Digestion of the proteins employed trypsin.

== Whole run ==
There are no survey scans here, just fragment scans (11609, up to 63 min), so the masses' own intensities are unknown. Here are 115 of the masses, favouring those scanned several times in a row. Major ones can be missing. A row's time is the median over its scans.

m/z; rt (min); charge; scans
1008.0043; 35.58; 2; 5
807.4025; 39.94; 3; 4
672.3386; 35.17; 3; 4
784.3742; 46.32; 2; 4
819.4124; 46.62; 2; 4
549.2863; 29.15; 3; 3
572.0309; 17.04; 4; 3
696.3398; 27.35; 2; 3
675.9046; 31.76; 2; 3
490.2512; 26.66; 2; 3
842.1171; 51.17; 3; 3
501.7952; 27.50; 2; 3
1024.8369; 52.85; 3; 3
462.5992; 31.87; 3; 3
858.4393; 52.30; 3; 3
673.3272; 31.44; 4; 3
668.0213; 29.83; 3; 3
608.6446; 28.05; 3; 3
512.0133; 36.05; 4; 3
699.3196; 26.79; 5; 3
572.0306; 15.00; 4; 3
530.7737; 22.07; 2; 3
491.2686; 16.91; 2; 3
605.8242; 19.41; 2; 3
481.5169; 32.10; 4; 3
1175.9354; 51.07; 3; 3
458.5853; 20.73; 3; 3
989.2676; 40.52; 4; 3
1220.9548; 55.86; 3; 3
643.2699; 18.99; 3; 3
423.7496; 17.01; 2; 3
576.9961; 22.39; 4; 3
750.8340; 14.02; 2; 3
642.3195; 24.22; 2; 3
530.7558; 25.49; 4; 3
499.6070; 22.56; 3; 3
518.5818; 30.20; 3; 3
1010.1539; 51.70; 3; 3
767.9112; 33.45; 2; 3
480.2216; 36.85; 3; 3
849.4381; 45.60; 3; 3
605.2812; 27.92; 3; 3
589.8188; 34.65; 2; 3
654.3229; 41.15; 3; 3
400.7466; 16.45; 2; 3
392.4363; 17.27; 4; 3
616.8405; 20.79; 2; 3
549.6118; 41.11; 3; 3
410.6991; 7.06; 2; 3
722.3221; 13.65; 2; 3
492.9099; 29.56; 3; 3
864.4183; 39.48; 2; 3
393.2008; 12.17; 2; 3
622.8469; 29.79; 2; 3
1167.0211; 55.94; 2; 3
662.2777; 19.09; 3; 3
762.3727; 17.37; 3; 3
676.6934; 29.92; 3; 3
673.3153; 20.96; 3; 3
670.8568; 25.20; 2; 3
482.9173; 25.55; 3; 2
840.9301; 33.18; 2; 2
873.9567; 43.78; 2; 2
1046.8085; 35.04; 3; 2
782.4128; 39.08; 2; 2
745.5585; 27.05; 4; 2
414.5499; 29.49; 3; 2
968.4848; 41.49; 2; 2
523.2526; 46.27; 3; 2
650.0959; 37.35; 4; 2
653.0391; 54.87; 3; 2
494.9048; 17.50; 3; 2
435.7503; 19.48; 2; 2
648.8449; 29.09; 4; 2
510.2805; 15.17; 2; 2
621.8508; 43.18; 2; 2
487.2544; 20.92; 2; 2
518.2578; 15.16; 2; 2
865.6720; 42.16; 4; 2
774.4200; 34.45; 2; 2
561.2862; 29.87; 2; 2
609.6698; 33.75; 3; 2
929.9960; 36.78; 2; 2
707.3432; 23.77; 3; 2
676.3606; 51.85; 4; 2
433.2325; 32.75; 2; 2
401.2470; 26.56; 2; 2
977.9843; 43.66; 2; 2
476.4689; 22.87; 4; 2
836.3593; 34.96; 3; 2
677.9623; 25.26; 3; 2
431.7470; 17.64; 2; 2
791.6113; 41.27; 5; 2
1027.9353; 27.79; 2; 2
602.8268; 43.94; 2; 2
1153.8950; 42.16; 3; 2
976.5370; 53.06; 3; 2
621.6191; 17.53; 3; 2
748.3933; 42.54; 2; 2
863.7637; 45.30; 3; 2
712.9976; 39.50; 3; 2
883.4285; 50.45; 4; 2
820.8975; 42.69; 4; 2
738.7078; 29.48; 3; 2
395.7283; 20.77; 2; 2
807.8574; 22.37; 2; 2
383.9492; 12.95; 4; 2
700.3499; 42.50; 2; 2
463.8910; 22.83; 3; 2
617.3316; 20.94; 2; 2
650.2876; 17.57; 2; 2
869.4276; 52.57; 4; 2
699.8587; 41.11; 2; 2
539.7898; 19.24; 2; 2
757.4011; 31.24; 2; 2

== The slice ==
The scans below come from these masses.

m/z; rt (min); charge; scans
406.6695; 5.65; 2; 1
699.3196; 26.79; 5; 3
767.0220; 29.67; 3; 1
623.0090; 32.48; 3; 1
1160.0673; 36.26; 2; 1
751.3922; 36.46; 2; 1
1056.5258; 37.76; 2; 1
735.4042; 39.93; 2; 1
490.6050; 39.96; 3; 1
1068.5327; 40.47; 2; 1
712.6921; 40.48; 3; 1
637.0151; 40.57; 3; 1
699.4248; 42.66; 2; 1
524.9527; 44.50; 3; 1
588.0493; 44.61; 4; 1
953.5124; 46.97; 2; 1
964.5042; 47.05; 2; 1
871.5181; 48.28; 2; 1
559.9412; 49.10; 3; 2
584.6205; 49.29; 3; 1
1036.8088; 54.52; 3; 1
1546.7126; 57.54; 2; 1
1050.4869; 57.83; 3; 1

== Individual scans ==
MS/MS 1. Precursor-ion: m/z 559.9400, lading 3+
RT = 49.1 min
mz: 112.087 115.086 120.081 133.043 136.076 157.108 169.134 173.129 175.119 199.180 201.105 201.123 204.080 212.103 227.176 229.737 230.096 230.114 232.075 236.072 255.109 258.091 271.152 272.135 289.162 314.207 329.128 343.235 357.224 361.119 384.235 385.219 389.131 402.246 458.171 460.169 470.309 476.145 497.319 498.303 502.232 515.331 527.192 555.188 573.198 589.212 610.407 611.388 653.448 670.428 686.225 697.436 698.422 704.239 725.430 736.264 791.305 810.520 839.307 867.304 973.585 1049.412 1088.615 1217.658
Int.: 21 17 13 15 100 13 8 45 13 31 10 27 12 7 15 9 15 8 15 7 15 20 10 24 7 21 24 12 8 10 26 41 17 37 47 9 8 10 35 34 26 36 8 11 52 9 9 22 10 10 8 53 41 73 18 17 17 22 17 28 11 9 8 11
Ion assignments: no assignments
Candidate: not identified

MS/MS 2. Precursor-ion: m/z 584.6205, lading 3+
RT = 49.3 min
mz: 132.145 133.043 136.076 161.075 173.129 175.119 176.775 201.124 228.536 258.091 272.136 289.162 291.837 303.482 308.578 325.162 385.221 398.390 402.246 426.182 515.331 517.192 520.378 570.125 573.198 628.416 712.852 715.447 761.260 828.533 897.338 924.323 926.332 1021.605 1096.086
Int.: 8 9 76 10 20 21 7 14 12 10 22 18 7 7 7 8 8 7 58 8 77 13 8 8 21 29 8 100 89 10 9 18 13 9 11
Ion assignments: {"175.119": "y1 +R", "289.162": "y2 +N", "402.246": "y3 +L", "515.331": "y4 +I", "628.416": "y5 +L", "715.447": "y6 +S", "828.533": "y7 +L", "517.192": "b4", "761.260": "b6 +ED", "924.323": "b7 +Y", "272.136": "y2-NH3", "385.221": "y3-NH3", "161.075": "a1", "173.129": "int. LS-CO", "201.124": "int. LS", "258.091": "int. PC[Carbamidomethyl]", "573.198": "int. PC[Carbamidomethyl]AED", "133.043": "imm(C(cam))", "136.076": "imm(Y)"}
Candidate: [Carbamidomethyl]-MPC[Carbamidomethyl]AEDYLSLILNR
Probability correct: 70%
Not ruled out: anything else (prob. 30%)

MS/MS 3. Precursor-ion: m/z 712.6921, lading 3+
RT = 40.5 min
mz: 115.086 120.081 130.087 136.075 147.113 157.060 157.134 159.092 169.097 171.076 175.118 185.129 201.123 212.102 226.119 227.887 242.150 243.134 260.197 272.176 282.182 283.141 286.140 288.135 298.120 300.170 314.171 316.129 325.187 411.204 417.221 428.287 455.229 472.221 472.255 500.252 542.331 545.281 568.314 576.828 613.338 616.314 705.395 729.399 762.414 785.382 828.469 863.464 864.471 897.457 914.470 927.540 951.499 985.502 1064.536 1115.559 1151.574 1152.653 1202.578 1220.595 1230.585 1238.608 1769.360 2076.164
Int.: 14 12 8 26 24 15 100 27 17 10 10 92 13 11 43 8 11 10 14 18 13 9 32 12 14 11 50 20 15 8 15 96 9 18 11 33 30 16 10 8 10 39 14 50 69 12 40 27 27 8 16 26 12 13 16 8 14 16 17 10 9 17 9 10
Ion assignments: {"147.113": "y1 +K", "260.197": "y2 +L", "428.287": "y4 +PA", "542.331": "y5 +N", "705.395": "y6 +Y", "762.414": "y7 +G", "863.464": "y8 +T", "1064.536": "y11 +GGS", "1151.574": "y12 +S", "1238.608": "y13 +S", "185.129": "b2 +AL", "314.171": "b3 +E", "500.252": "b4 +W", "613.338": "b5 +L", "785.382": "b7 +GD", "985.502": "b9 +IS", "130.087": "y1-NH3", "1220.595": "y13-H2O", "157.134": "a2", "472.255": "a4", "169.097": "int. PA", "201.123": "int. IS", "212.102": "int. NP", "243.134": "int. LE", "272.176": "int. WL-CO", "282.182": "int. PAL", "283.141": "int. NPA", "286.140": "int. LGD", "288.135": "int. EW-CO", "298.120": "int. EW-H2O", "300.170": "int. WL", "316.129": "int. EW", "472.221": "int. WLGD", "136.075": "imm(Y)", "159.092": "imm(W)", "864.471": "y8 isotope"}
Candidate: ALEWLGDISSGGSTGYNPALK
Probability correct: 99%
Likely co-fragmented peptide: LQAEMEVLAPQVVLAQGGGAR/3 at m/z 713.05, with y1 175.118, b2 242.150, y5 417.221, y6 545.281, y7 616.314, y8 729.399, y9 828.469, b8 914.470, y10 927.540, y12 1152.653

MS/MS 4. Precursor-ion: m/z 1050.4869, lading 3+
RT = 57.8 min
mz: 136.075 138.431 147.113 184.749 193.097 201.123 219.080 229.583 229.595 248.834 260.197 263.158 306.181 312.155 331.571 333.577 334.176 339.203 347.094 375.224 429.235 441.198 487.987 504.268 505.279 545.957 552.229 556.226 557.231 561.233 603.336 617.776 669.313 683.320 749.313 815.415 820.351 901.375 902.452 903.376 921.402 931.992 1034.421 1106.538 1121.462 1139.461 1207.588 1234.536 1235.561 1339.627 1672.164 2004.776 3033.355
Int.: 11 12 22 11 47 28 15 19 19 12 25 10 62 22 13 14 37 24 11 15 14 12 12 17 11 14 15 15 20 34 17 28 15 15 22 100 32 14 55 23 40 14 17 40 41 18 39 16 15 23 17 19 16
Ion assignments: {"147.113": "y1 +K", "260.197": "y2 +L", "375.224": "y3 +D", "504.268": "y4 +E", "603.336": "y5 +V", "815.415": "y7 +PD", "902.452": "y8 +S", "1106.538": "y10 +GF", "1207.588": "y11 +T", "334.176": "b2 +[Carbamidomethyl]-YL", "749.313": "b6", "820.351": "b7 +A", "921.402": "b8 +T", "1139.461": "b10 +MS", "903.376": "b8-H2O", "1034.421": "b9-H2O", "1121.462": "b10-H2O", "1234.536": "b11-H2O", "193.097": "a1", "306.181": "a2", "201.123": "int. SI", "219.080": "int. MS", "312.155": "int. PDV", "429.235": "int. SILD", "441.198": "int. PDVE", "556.226": "int. PDVED", "669.313": "int. PDVEDL", "136.075": "imm(Y)"}
Candidate: [Carbamidomethyl]-YLGDQDATMSILDISMMTGFSPDVEDLK
Probability correct: 65%
Not ruled out: anything else (prob. 35%)

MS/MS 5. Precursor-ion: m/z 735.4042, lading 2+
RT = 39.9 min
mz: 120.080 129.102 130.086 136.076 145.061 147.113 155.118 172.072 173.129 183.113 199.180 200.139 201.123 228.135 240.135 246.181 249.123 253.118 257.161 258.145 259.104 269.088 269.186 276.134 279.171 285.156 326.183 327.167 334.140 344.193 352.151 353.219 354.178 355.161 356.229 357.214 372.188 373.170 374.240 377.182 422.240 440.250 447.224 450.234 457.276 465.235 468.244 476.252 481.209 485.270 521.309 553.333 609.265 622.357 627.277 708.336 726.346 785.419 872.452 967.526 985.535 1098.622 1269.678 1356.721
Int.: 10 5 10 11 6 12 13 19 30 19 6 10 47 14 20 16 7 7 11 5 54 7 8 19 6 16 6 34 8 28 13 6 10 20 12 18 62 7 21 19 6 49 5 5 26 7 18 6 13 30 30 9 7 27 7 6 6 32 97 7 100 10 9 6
Ion assignments: {"147.113": "y1 +K", "246.181": "y2 +V", "374.240": "y3 +Q", "521.309": "y4 +F", "622.357": "y5 +T", "785.419": "y6 +Y", "872.452": "y7 +S", "985.535": "y8 +L", "1098.622": "y9 +I", "1269.678": "y11 +GN", "1356.721": "y12 +S", "201.123": "b2 +LS", "258.145": "b3 +G", "372.188": "b4 +N", "485.270": "b5 +I", "129.102": "y1-H2O", "130.086": "y1-NH3", "356.229": "y3-H2O", "357.214": "y3-NH3", "967.526": "y8-H2O", "183.113": "b2-H2O", "240.135": "b3-H2O", "354.178": "b4-H2O", "355.161": "b4-NH3", "468.244": "b5-NH3", "173.129": "a2", "344.193": "a4", "457.276": "a5", "145.061": "int. SG", "172.072": "int. GN", "200.139": "int. NI-CO", "228.135": "int. NI", "249.123": "int. TF", "259.104": "int. SGN", "276.134": "int. FQ", "285.156": "int. GNI", "334.140": "int. SYT-H2O", "352.151": "int. SYT", "377.182": "int. TFQ", "465.235": "int. LSYT", "476.252": "int. TFQV", "120.080": "imm(F)", "136.076": "imm(Y)"}
Candidate: LSGNILSYTFQVK
Probability correct: 99%

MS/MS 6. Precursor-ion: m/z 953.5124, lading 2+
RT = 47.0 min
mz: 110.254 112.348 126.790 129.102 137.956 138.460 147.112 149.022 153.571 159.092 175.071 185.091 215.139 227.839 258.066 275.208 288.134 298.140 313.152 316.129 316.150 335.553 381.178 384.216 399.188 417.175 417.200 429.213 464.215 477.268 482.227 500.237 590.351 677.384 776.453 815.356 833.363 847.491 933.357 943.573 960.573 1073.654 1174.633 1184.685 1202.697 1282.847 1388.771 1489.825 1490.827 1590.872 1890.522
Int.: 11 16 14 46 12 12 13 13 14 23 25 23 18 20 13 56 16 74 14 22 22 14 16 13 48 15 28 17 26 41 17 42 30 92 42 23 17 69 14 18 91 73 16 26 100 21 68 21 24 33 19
Ion assignments: {"147.112": "y1 +K", "275.208": "y2 +K", "477.268": "y4 +SD", "590.351": "y5 +L", "677.384": "y6 +S", "776.453": "y7 +V", "847.491": "y8 +A", "960.573": "y9 +L", "1073.654": "y10 +I", "1202.697": "y11 +E", "1388.771": "y12 +W", "1489.825": "y13 +T", "1590.872": "y14 +T", "316.150": "b3 +DSI", "417.200": "b4 +T", "833.363": "b7 +TWE", "129.102": "y1-H2O", "1184.685": "y11-H2O", "298.140": "b3-H2O", "399.188": "b4-H2O", "500.237": "b5-H2O", "815.356": "b7-H2O", "175.071": "a2", "215.139": "int. IT", "288.134": "int. TW", "316.129": "int. WE", "417.175": "int. TWE", "429.213": "int. WEI", "159.092": "imm(W)", "1490.827": "y13 isotope"}
Candidate: DSITTWEILAVSLSDKK
Probability correct: 99%

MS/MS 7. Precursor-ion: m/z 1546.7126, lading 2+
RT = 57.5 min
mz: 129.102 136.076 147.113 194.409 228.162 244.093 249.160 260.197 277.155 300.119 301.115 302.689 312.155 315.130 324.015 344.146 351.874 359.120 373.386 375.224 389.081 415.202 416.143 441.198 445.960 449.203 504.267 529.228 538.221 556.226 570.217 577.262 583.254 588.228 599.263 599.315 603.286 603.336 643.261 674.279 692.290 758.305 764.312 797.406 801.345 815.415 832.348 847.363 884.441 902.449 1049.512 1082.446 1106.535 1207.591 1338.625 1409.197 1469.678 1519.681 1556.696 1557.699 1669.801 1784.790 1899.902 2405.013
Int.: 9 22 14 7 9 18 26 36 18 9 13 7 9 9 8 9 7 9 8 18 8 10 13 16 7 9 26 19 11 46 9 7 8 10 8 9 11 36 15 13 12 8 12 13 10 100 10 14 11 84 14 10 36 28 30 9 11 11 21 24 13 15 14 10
Ion assignments: {"147.113": "y1 +K", "260.197": "y2 +L", "375.224": "y3 +D", "504.267": "y4 +E", "603.336": "y5 +V", "815.415": "y7 +PD", "902.449": "y8 +S", "1049.512": "y9 +F", "1106.535": "y10 +G", "1207.591": "y11 +T", "1338.625": "y12 +M", "1469.678": "y13 +M", "1556.696": "y14 +S", "277.155": "b2 +YL", "449.203": "b4 +GD", "577.262": "b5 +Q", "692.290": "b6 +D", "1082.446": "b10", "129.102": "y1-H2O", "797.406": "y7-H2O", "884.441": "y8-H2O", "674.279": "b6-H2O", "249.160": "a2", "244.093": "int. DQ", "300.119": "int. SPD", "301.115": "int. GDQ", "312.155": "int. PDV", "315.130": "int. QDA", "344.146": "int. DVE", "359.120": "int. DQD", "416.143": "int. GDQD", "441.198": "int. PDVE", "556.226": "int. PDVED", "136.076": "imm(Y)", "1557.699": "y14 isotope"}
Candidate: YLGDQDATMSILDISMMTGFSPDVEDLK
Probability correct: 99%

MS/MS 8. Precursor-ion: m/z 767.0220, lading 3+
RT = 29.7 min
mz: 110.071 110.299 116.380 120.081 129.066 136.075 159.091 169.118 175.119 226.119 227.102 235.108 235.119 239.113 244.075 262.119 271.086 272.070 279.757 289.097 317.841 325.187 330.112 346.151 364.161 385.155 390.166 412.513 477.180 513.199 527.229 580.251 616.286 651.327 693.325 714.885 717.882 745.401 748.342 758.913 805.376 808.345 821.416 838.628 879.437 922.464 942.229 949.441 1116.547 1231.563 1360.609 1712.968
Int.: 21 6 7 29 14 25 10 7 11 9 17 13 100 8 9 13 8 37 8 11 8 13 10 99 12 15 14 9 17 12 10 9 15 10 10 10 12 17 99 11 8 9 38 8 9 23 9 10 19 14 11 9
Ion assignments: {"821.416": "y6", "922.464": "y7 +T", "1116.547": "y9 +GH", "1231.563": "y10 +N[Deamidated]", "616.286": "y10++", "1360.609": "y11 +E", "949.441": "y15++", "289.097": "b2 +QC[Carbamidomethyl]", "271.086": "b2-H2O", "272.070": "b2-NH3", "385.155": "b3-NH3", "808.345": "b6-H2O", "110.071": "imm(H)", "120.081": "imm(F)", "136.075": "imm(Y)"}
Candidate: QC[Carbamidomethyl]IFNYLEN[Deamidated]GHTPYREEK
Probability correct: 90%

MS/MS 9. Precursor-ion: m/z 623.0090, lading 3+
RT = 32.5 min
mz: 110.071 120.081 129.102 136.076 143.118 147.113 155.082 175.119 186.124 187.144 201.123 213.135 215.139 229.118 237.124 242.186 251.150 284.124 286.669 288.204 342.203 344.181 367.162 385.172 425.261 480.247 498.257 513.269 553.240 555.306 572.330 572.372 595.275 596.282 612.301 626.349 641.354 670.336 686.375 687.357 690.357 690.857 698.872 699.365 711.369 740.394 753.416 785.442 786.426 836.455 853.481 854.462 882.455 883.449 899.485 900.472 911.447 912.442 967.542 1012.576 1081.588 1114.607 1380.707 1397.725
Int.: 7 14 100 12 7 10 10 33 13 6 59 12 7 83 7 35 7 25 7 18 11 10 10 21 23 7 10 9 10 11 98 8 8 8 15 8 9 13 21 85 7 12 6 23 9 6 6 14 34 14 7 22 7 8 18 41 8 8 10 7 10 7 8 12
Ion assignments: {"175.119": "y1 +R", "288.204": "y2 +L", "425.261": "y3 +H", "213.135": "y3++", "572.330": "y4 +F", "286.669": "y4++", "687.357": "y5 +N[Deamidated]", "344.181": "y5++", "786.426": "y6 +V", "900.472": "y7 +N", "1114.607": "y9 +TL", "1397.725": "y12 +PGE", "699.365": "y12++", "229.118": "b2 +VE", "342.203": "b3 +L", "753.416": "b7", "854.462": "b8 +T", "967.542": "b9 +L", "1081.588": "b10 +N", "555.306": "y4-NH3", "670.336": "y5-NH3", "883.449": "y7-NH3", "690.357": "y12-H2O++", "836.455": "b8-H2O", "201.123": "a2", "155.082": "int. PG", "187.144": "int. TL-CO", "215.139": "int. TL", "242.186": "int. LK", "251.150": "int. HL", "284.124": "int. PGE", "385.172": "int. PGET", "498.257": "int. PGETL", "612.301": "int. PGETLN", "110.071": "imm(H)", "120.081": "imm(F)", "690.857": "y12-H2O++ isotope"}
Candidate: VELKPGETLNVN[Deamidated]FHLR
Probability correct: 99%

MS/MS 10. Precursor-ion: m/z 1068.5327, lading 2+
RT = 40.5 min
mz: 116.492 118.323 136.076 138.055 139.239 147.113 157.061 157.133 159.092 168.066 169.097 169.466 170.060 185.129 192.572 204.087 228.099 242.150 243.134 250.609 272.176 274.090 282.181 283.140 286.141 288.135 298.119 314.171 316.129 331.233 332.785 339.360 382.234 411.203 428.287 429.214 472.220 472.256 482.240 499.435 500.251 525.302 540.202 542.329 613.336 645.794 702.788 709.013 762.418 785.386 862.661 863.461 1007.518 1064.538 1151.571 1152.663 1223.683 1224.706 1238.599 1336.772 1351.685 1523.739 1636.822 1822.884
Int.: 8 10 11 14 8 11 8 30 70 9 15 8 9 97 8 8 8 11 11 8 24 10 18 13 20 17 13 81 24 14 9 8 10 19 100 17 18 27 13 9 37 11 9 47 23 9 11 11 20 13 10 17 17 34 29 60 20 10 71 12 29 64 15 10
Same neutral mass as scan 3, at another charge and at about the same time. The peaks in common include that scan's y1, y4, y5, y7, y8, y11, y12 and y13.
Ion assignments: {"147.113": "y1 +K", "331.233": "y3 +AL", "428.287": "y4 +P", "542.329": "y5 +N", "762.418": "y7 +GY", "863.461": "y8 +T", "1007.518": "y10 +GS", "1064.538": "y11 +G", "1151.571": "y12 +S", "1238.599": "y13 +S", "1351.685": "y14 +I", "1523.739": "y16 +GD", "1636.822": "y17 +L", "1822.884": "y18 +W", "185.129": "b2 +AL", "314.171": "b3 +E", "500.251": "b4 +W", "613.336": "b5 +L", "785.386": "b7 +GD", "525.302": "y5-NH3", "482.240": "b4-H2O", "157.133": "a2", "472.256": "a4", "169.097": "int. PA", "243.134": "int. LE", "282.181": "int. PAL", "283.140": "int. NPA", "286.141": "int. LGD", "288.135": "int. EW-CO", "298.119": "int. EW-H2O", "316.129": "int. EW", "411.203": "int. LEW-H2O", "429.214": "int. LEW", "472.220": "int. WLGD", "136.076": "imm(Y)", "159.092": "imm(W)"}
Candidate: ALEWLGDISSGGSTGYNPALK
Probability correct: 99%

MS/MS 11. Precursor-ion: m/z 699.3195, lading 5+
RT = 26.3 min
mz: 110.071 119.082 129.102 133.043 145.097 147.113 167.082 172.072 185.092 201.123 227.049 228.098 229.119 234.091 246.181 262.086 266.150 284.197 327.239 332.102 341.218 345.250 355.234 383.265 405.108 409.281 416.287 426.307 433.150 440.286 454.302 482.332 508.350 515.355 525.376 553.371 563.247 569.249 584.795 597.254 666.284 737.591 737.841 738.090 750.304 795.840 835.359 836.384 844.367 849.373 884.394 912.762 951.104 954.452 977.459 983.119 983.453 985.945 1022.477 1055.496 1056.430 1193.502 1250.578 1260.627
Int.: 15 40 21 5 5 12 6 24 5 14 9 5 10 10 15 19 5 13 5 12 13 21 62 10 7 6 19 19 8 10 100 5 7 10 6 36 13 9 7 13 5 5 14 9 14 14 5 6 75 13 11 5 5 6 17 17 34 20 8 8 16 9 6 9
Ion assignments: {"569.249": "y4", "884.394": "y7 +SVE", "1193.502": "y10 +HGD", "597.254": "y10++", "795.840": "y13++ +PYH", "844.367": "y14++ +P", "563.247": "y14+++", "985.945": "y17++ +PSV", "836.384": "y22+++", "983.119": "y26+++", "262.086": "b2 +TC[Carbamidomethyl]", "433.150": "b4 +GN", "835.359": "y14-H2O++", "234.091": "a2", "332.102": "int. C[Carbamidomethyl]GN", "110.071": "imm(H)", "133.043": "imm(C(cam))", "983.453": "y26+++ isotope"}
Candidate: TC[Carbamidomethyl]GNIPDLDHGDVKPSVPPYHHGDSVEFSC[Carbamidomethyl]R
Probability correct: 90%

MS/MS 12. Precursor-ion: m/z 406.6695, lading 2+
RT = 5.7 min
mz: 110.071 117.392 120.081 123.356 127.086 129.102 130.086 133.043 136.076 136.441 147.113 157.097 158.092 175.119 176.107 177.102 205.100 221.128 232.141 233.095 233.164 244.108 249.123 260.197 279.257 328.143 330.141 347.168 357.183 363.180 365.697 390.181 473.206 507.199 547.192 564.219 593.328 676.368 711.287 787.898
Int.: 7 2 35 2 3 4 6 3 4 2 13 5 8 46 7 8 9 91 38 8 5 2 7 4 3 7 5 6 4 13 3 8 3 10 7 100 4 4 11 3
Ion assignments: {"175.119": "y1 +R", "232.141": "y2 +G", "347.168": "y3 +D", "507.199": "y4 +C[Carbamidomethyl]", "564.219": "y5 +G", "711.287": "y6 +F", "249.123": "b2 +TF", "158.092": "y1-NH3", "330.141": "y3-NH3", "547.192": "y5-NH3", "221.128": "a2", "120.081": "imm(F)", "133.043": "imm(C(cam))"}
Candidate: TFGC[Carbamidomethyl]DGR
Probability correct: 99%

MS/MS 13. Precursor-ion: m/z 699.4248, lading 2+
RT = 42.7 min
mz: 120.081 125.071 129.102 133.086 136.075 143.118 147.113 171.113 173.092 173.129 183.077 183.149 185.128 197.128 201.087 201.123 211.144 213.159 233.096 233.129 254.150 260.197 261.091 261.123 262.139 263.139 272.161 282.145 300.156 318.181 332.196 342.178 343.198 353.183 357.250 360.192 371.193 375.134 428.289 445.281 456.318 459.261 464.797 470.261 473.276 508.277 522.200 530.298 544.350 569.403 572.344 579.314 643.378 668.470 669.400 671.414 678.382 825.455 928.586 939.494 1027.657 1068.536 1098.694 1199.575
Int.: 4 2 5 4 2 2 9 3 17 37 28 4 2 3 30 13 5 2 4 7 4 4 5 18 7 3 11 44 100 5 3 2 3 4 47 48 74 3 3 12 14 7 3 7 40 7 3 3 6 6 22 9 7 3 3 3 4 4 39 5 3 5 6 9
Ion assignments: {"147.113": "y1 +K", "260.197": "y2 +L", "357.250": "y3 +P", "456.318": "y4 +V", "569.403": "y5 +I", "668.470": "y6 +V", "928.586": "y8 +PY", "464.797": "y8++", "1027.657": "y9 +V", "1098.694": "y10 +A", "201.087": "b2 +[Delta:H(2)C(2)]-SS", "300.156": "b3 +V", "371.193": "b4 +A", "470.261": "b5 +V", "129.102": "y1-H2O", "183.077": "b2-H2O", "282.145": "b3-H2O", "353.183": "b4-H2O", "173.092": "a2", "272.161": "a3", "343.198": "a4", "143.118": "int. VA-CO", "171.113": "int. VA", "183.149": "int. PL-CO", "197.128": "int. VP", "211.144": "int. PL", "213.159": "int. VI", "233.129": "int. PY-CO", "261.123": "int. PY", "263.139": "int. YV", "360.192": "int. VPY", "459.261": "int. VPYV", "473.276": "int. PYVI", "572.344": "int. PYVIV", "669.400": "int. PYVIVP", "136.075": "imm(Y)"}
Candidate: [Delta:H(2)C(2)]-SSVAVPYVIVPLK
Probability correct: 85%
Not ruled out: anything else (prob. 15%)

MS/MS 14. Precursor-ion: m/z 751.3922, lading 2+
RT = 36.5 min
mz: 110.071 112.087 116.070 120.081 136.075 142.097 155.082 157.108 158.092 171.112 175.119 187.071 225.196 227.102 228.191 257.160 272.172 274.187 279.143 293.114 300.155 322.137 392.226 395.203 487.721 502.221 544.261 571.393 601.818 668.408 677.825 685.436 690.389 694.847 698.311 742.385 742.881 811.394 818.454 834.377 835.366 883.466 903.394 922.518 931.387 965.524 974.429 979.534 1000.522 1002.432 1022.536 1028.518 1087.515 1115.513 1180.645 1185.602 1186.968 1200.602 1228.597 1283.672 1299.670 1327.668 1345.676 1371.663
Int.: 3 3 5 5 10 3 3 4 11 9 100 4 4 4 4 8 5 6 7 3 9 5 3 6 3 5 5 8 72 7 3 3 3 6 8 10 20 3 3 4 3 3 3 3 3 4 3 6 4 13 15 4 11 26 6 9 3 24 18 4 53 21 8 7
Ion assignments: {"175.119": "y1 +R", "274.187": "y2 +V", "571.393": "y5 +ALI", "685.436": "y6 +N", "1180.645": "y10", "694.847": "y12++ +GE[Cation:Na]", "171.112": "b2 +LG", "322.137": "b3 +E[Cation:Na]", "931.387": "b8", "1002.432": "b9 +A", "1115.513": "b10 +L", "1228.597": "b11 +I", "1327.668": "b12 +V", "157.108": "y1-H2O", "158.092": "y1-NH3", "257.160": "y2-NH3", "668.408": "y6-NH3", "1371.663": "y12-NH3", "903.394": "a8", "974.429": "a9", "1087.515": "a10", "1200.602": "a11", "1299.670": "a12", "742.385": "precursor-H2O++", "742.881": "precursor-NH3++", "112.087": "imm(R-NH3)", "120.081": "imm(F)", "136.075": "imm(Y)"}
Candidate: LGEYGFQNALIVR with a sodium ion in place of a proton (+21.982 Da); the site is not settled
Probability correct: 90%

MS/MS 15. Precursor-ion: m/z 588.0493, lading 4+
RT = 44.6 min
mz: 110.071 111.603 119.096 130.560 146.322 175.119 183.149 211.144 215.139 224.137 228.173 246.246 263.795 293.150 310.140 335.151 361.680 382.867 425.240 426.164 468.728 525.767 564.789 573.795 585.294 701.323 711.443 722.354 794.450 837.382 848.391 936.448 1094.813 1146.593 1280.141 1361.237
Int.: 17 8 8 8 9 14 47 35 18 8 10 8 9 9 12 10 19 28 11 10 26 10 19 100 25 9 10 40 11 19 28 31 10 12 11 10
Ion assignments: {"175.119": "y1 +R", "335.151": "y2 +C[Carbamidomethyl]", "585.294": "y4 +HI", "293.150": "y4++", "722.354": "y5 +H", "361.680": "y5++", "837.382": "y6 +D", "936.448": "y7 +V", "468.728": "y7++", "1146.593": "y9 +PI", "573.795": "y9++", "382.867": "y9+++", "848.391": "b7", "564.789": "y9-H2O++", "183.149": "int. IP-CO", "211.144": "int. IP", "215.139": "int. TL", "425.240": "int. PIVD", "701.323": "int. PETLME", "110.071": "imm(H)"}
Candidate: FPETLMEIEIPIVDHHIC[Carbamidomethyl]R
Probability correct: 90%

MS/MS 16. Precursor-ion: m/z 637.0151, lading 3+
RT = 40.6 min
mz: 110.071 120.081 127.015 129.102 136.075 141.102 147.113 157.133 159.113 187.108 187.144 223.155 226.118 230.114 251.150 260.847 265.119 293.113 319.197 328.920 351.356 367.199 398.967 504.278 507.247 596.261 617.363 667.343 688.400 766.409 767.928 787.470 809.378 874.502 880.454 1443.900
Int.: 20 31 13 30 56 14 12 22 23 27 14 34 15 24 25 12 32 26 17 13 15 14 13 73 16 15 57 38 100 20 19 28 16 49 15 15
Ion assignments: {"147.113": "y1 +K", "319.197": "y3 +TA", "504.278": "y5 +GQ", "617.363": "y6 +L", "688.400": "y7 +A", "787.470": "y8 +V", "874.502": "y9 +S", "293.113": "b2 +YE", "507.247": "b4 +LT", "129.102": "y1-H2O", "265.119": "a2", "159.113": "int. SV-CO", "187.108": "int. SV", "230.114": "int. TQ", "136.075": "imm(Y)"}
Candidate: YELTQLTSVSVALGQTAK
Probability correct: 99%

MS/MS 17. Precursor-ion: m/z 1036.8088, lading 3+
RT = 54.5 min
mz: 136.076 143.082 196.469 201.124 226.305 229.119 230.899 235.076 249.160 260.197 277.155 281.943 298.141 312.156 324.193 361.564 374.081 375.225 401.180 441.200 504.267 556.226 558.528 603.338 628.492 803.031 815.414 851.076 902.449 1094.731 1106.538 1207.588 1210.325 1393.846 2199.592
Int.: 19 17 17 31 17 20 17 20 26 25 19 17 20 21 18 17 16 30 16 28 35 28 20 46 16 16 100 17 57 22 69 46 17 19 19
Ion assignments: {"260.197": "y2 +LK", "375.225": "y3 +D", "504.267": "y4 +E", "603.338": "y5 +V", "815.414": "y7 +PD", "902.449": "y8 +S", "1106.538": "y10 +GF", "1207.588": "y11 +T", "277.155": "b2 +YL", "249.160": "a2", "201.124": "int. SI", "229.119": "int. LD", "235.076": "int. M[Oxidation]S", "312.156": "int. PDV", "441.200": "int. PDVE", "556.226": "int. PDVED", "136.076": "imm(Y)"}
Candidate: YLGDQDATM[Oxidation]SILDISMMTGFSPDVEDLK
Probability correct: 30%
Not ruled out: YLGDQDATMSILDISM[Oxidation]MTGFSPDVEDLK (prob. 30%); YLGDQDATMSILDISMM[Oxidation]TGFSPDVEDLK (prob. 30%)
The doubt is over which residue is modified.

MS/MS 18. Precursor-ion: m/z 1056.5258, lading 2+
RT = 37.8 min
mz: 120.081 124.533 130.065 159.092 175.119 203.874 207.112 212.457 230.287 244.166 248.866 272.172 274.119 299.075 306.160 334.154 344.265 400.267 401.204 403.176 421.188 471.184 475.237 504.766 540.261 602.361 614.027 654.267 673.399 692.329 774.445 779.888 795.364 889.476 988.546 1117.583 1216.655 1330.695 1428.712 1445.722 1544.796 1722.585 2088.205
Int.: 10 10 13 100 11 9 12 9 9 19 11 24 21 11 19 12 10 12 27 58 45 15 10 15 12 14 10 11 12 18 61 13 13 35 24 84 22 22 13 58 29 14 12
Ion assignments: {"175.119": "y1 +R", "272.172": "y2 +P", "400.267": "y3 +K", "602.361": "y5 +TT", "673.399": "y6 +A", "774.445": "y7 +T", "1330.695": "y12", "1445.722": "y13 +D", "1544.796": "y14 +V", "421.188": "b3 +FSW", "403.176": "b3-H2O", "207.112": "a2", "274.119": "int. SW", "306.160": "int. WF-CO", "334.154": "int. WF", "120.081": "imm(F)", "159.092": "imm(W)"}
Candidate: FSWFVDDVEVNTATTKPR
Probability correct: 99%

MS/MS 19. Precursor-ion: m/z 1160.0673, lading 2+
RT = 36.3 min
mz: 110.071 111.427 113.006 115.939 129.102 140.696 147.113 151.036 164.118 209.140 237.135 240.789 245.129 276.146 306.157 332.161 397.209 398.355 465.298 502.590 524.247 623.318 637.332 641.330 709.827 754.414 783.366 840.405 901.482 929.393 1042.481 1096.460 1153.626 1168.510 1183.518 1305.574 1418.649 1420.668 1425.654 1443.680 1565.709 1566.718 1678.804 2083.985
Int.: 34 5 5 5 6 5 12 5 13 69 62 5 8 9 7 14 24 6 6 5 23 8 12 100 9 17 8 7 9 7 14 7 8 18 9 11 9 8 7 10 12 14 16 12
Ion assignments: {"147.113": "y1 +K", "397.209": "y3 +SY", "641.330": "y5 +PF", "754.414": "y6 +L", "901.482": "y7 +F", "237.135": "b2 +HV", "524.247": "b5 +SEA", "637.332": "b6 +I", "1168.510": "b10", "1305.574": "b11 +H", "1418.649": "b12 +L", "709.827": "b12++", "1565.709": "b13 +F", "783.366": "b13++", "1678.804": "b14 +L", "129.102": "y1-H2O", "623.318": "y5-H2O", "306.157": "b3-H2O", "209.140": "a2", "245.129": "int. PF", "332.161": "int. PFS", "110.071": "imm(H)", "1566.718": "b13 isotope"}
Candidate: HVSEAIC[Carbamidomethyl]NEQHLFLPFSYK
Probability correct: 99%

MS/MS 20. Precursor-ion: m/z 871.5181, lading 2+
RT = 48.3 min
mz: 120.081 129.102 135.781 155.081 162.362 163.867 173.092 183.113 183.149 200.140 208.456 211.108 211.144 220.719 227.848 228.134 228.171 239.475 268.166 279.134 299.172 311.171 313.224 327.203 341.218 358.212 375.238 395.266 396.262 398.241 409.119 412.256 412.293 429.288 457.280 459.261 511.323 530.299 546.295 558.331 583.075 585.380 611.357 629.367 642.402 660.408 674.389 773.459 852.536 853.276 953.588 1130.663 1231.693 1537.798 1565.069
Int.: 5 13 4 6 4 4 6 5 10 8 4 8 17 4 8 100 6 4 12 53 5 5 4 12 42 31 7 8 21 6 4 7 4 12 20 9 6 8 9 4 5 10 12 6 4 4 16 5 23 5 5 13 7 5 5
Ion assignments: {"279.134": "y2 +PY", "546.295": "y5 +PGI", "674.389": "y6 +K", "773.459": "y7 +V", "1130.663": "y10 +PLF", "228.134": "b2 +LN", "341.218": "b3 +L", "511.323": "b5 +VA", "211.108": "b2-NH3", "200.140": "a2", "313.224": "a3", "155.081": "int. PG", "173.092": "int. AT", "183.149": "int. PL-CO", "211.144": "int. PL", "228.171": "int. VK", "268.166": "int. PGI", "327.203": "int. NLV", "358.212": "int. PLF", "375.238": "int. FVK", "396.262": "int. KPGI", "398.241": "int. NLVA", "457.280": "int. PLFV", "459.261": "int. TPLF", "585.380": "int. PLFVK", "120.081": "imm(F)"}
Candidate: LNLVATPLFVKPGIPY
Probability correct: 98%

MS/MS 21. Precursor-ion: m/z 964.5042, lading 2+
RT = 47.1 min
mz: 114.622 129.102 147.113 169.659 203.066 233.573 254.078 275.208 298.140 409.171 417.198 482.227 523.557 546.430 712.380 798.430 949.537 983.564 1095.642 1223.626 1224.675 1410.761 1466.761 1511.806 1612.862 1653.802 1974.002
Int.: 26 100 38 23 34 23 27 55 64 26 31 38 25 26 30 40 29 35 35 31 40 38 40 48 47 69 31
Compared with scan 6, this peptide measures about 21.98 Da heavier. The peaks in common include that scan's b4, y1 and y2. Moved by the same mass: that scan's y7 to 798.430, y10 to 1095.642, y11 to 1224.675, y12 to 1410.761, y13 to 1511.806.
Ion assignments: {"147.113": "y1 +K", "275.208": "y2 +K", "798.430": "y7", "1095.642": "y10 +ILA", "1224.675": "y11 +E", "1410.761": "y12 +W", "1511.806": "y13 +T", "1612.862": "y14 +T", "203.066": "b2 +DS", "417.198": "b4 +IT", "1653.802": "b15", "129.102": "y1-H2O", "482.227": "y4-NH3", "298.140": "b3-H2O"}
Candidate: DSITTWEILAVSLSDKK with a sodium ion in place of a proton (+21.982 Da); the site is not settled
Probability correct: 90%

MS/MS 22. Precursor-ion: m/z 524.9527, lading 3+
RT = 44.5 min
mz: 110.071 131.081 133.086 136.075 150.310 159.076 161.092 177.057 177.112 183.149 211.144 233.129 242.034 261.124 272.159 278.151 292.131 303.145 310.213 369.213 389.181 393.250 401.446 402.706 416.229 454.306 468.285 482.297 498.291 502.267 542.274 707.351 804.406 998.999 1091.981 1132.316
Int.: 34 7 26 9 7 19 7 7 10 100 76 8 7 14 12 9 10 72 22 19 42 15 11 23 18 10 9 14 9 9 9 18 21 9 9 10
Ion assignments: {"303.145": "y2 +HF", "416.229": "y3 +I", "707.351": "y5 +YQ", "804.406": "y6 +P", "402.706": "y6++", "159.076": "b2 +TG", "272.159": "b3 +I", "369.213": "b4 +P", "482.297": "b5 +I", "131.081": "a2", "454.306": "a5", "310.213": "int. PIV", "389.181": "int. PYQ", "498.291": "int. PIVTS", "502.267": "int. PYQI", "542.274": "int. YQIH", "110.071": "imm(H)", "136.075": "imm(Y)"}
Candidate: TGIPIVTSPYQIHF
Probability correct: 99%

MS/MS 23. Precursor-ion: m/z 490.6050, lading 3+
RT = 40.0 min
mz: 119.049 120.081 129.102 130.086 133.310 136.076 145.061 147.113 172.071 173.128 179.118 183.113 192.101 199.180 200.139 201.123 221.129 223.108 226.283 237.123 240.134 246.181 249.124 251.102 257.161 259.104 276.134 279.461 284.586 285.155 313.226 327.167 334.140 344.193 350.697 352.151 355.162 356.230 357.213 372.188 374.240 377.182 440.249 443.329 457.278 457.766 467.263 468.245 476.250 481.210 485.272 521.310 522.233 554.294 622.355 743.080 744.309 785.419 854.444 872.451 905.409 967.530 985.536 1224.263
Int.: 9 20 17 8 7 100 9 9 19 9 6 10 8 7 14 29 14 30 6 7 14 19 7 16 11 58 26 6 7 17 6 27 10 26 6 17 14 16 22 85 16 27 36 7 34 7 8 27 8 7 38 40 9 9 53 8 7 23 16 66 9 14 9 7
Same neutral mass as scan 5, in a different charge state and at about the same time. The peaks in common include that scan's y1, y2, y3, y4, y5, y6, y7 and y8.
Ion assignments: {"147.113": "y1 +K", "246.181": "y2 +V", "374.240": "y3 +Q", "521.310": "y4 +F", "622.355": "y5 +T", "785.419": "y6 +Y", "872.451": "y7 +S", "985.536": "y8 +L", "201.123": "b2 +LS", "372.188": "b4 +GN", "485.272": "b5 +I", "129.102": "y1-H2O", "130.086": "y1-NH3", "356.230": "y3-H2O", "357.213": "y3-NH3", "854.444": "y7-H2O", "967.530": "y8-H2O", "183.113": "b2-H2O", "240.134": "b3-H2O", "355.162": "b4-NH3", "467.263": "b5-H2O", "468.245": "b5-NH3", "173.128": "a2", "344.193": "a4", "457.278": "a5", "145.061": "int. SG", "172.071": "int. GN", "221.129": "int. TF-CO", "223.108": "int. SY-CO", "249.124": "int. TF", "251.102": "int. SY", "259.104": "int. SGN", "276.134": "int. FQ", "285.155": "int. GNI", "334.140": "int. SYT-H2O", "352.151": "int. SYT", "377.182": "int. TFQ", "476.250": "int. TFQV", "120.081": "imm(F)", "136.076": "imm(Y)"}
Candidate: LSGNILSYTFQVK
Probability correct: 99%

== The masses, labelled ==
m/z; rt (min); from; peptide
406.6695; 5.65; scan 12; TFGC[Carbamidomethyl]DGR
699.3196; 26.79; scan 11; TC[Carbamidomethyl]GNIPDLDHGDVKPSVPPYHHGDSVEFSC[Carbamidomethyl]R
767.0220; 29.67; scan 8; QC[Carbamidomethyl]IFNYLEN[Deamidated]GHTPYREEK
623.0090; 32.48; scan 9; VELKPGETLNVN[Deamidated]FHLR
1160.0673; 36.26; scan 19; HVSEAIC[Carbamidomethyl]NEQHLFLPFSYK
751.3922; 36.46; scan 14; LGEYGFQNALIVR and a sodium ion in place of a proton (+21.982 Da), position not fixed by the fragments
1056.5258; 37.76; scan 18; FSWFVDDVEVNTATTKPR
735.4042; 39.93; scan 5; LSGNILSYTFQVK
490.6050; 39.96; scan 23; LSGNILSYTFQVK
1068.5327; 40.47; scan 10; ALEWLGDISSGGSTGYNPALK
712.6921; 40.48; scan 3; ALEWLGDISSGGSTGYNPALK
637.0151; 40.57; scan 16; YELTQLTSVSVALGQTAK
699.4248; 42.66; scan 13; [Delta:H(2)C(2)]-SSVAVPYVIVPLK
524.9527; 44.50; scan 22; TGIPIVTSPYQIHF
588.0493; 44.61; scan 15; FPETLMEIEIPIVDHHIC[Carbamidomethyl]R
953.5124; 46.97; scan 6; DSITTWEILAVSLSDKK
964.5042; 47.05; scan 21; DSITTWEILAVSLSDKK with a sodium ion in place of a proton (+21.982 Da); the site is not settled
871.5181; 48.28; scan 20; LNLVATPLFVKPGIPY
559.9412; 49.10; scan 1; unknown
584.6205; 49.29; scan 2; [Carbamidomethyl]-MPC[Carbamidomethyl]AEDYLSLILNR (uncertain)
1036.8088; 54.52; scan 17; YLGDQDATM[Oxidation]SILDISMMTGFSPDVEDLK (site uncertain)
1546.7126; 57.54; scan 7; YLGDQDATMSILDISMMTGFSPDVEDLK
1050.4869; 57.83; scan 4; [Carbamidomethyl]-YLGDQDATMSILDISMMTGFSPDVEDLK (uncertain)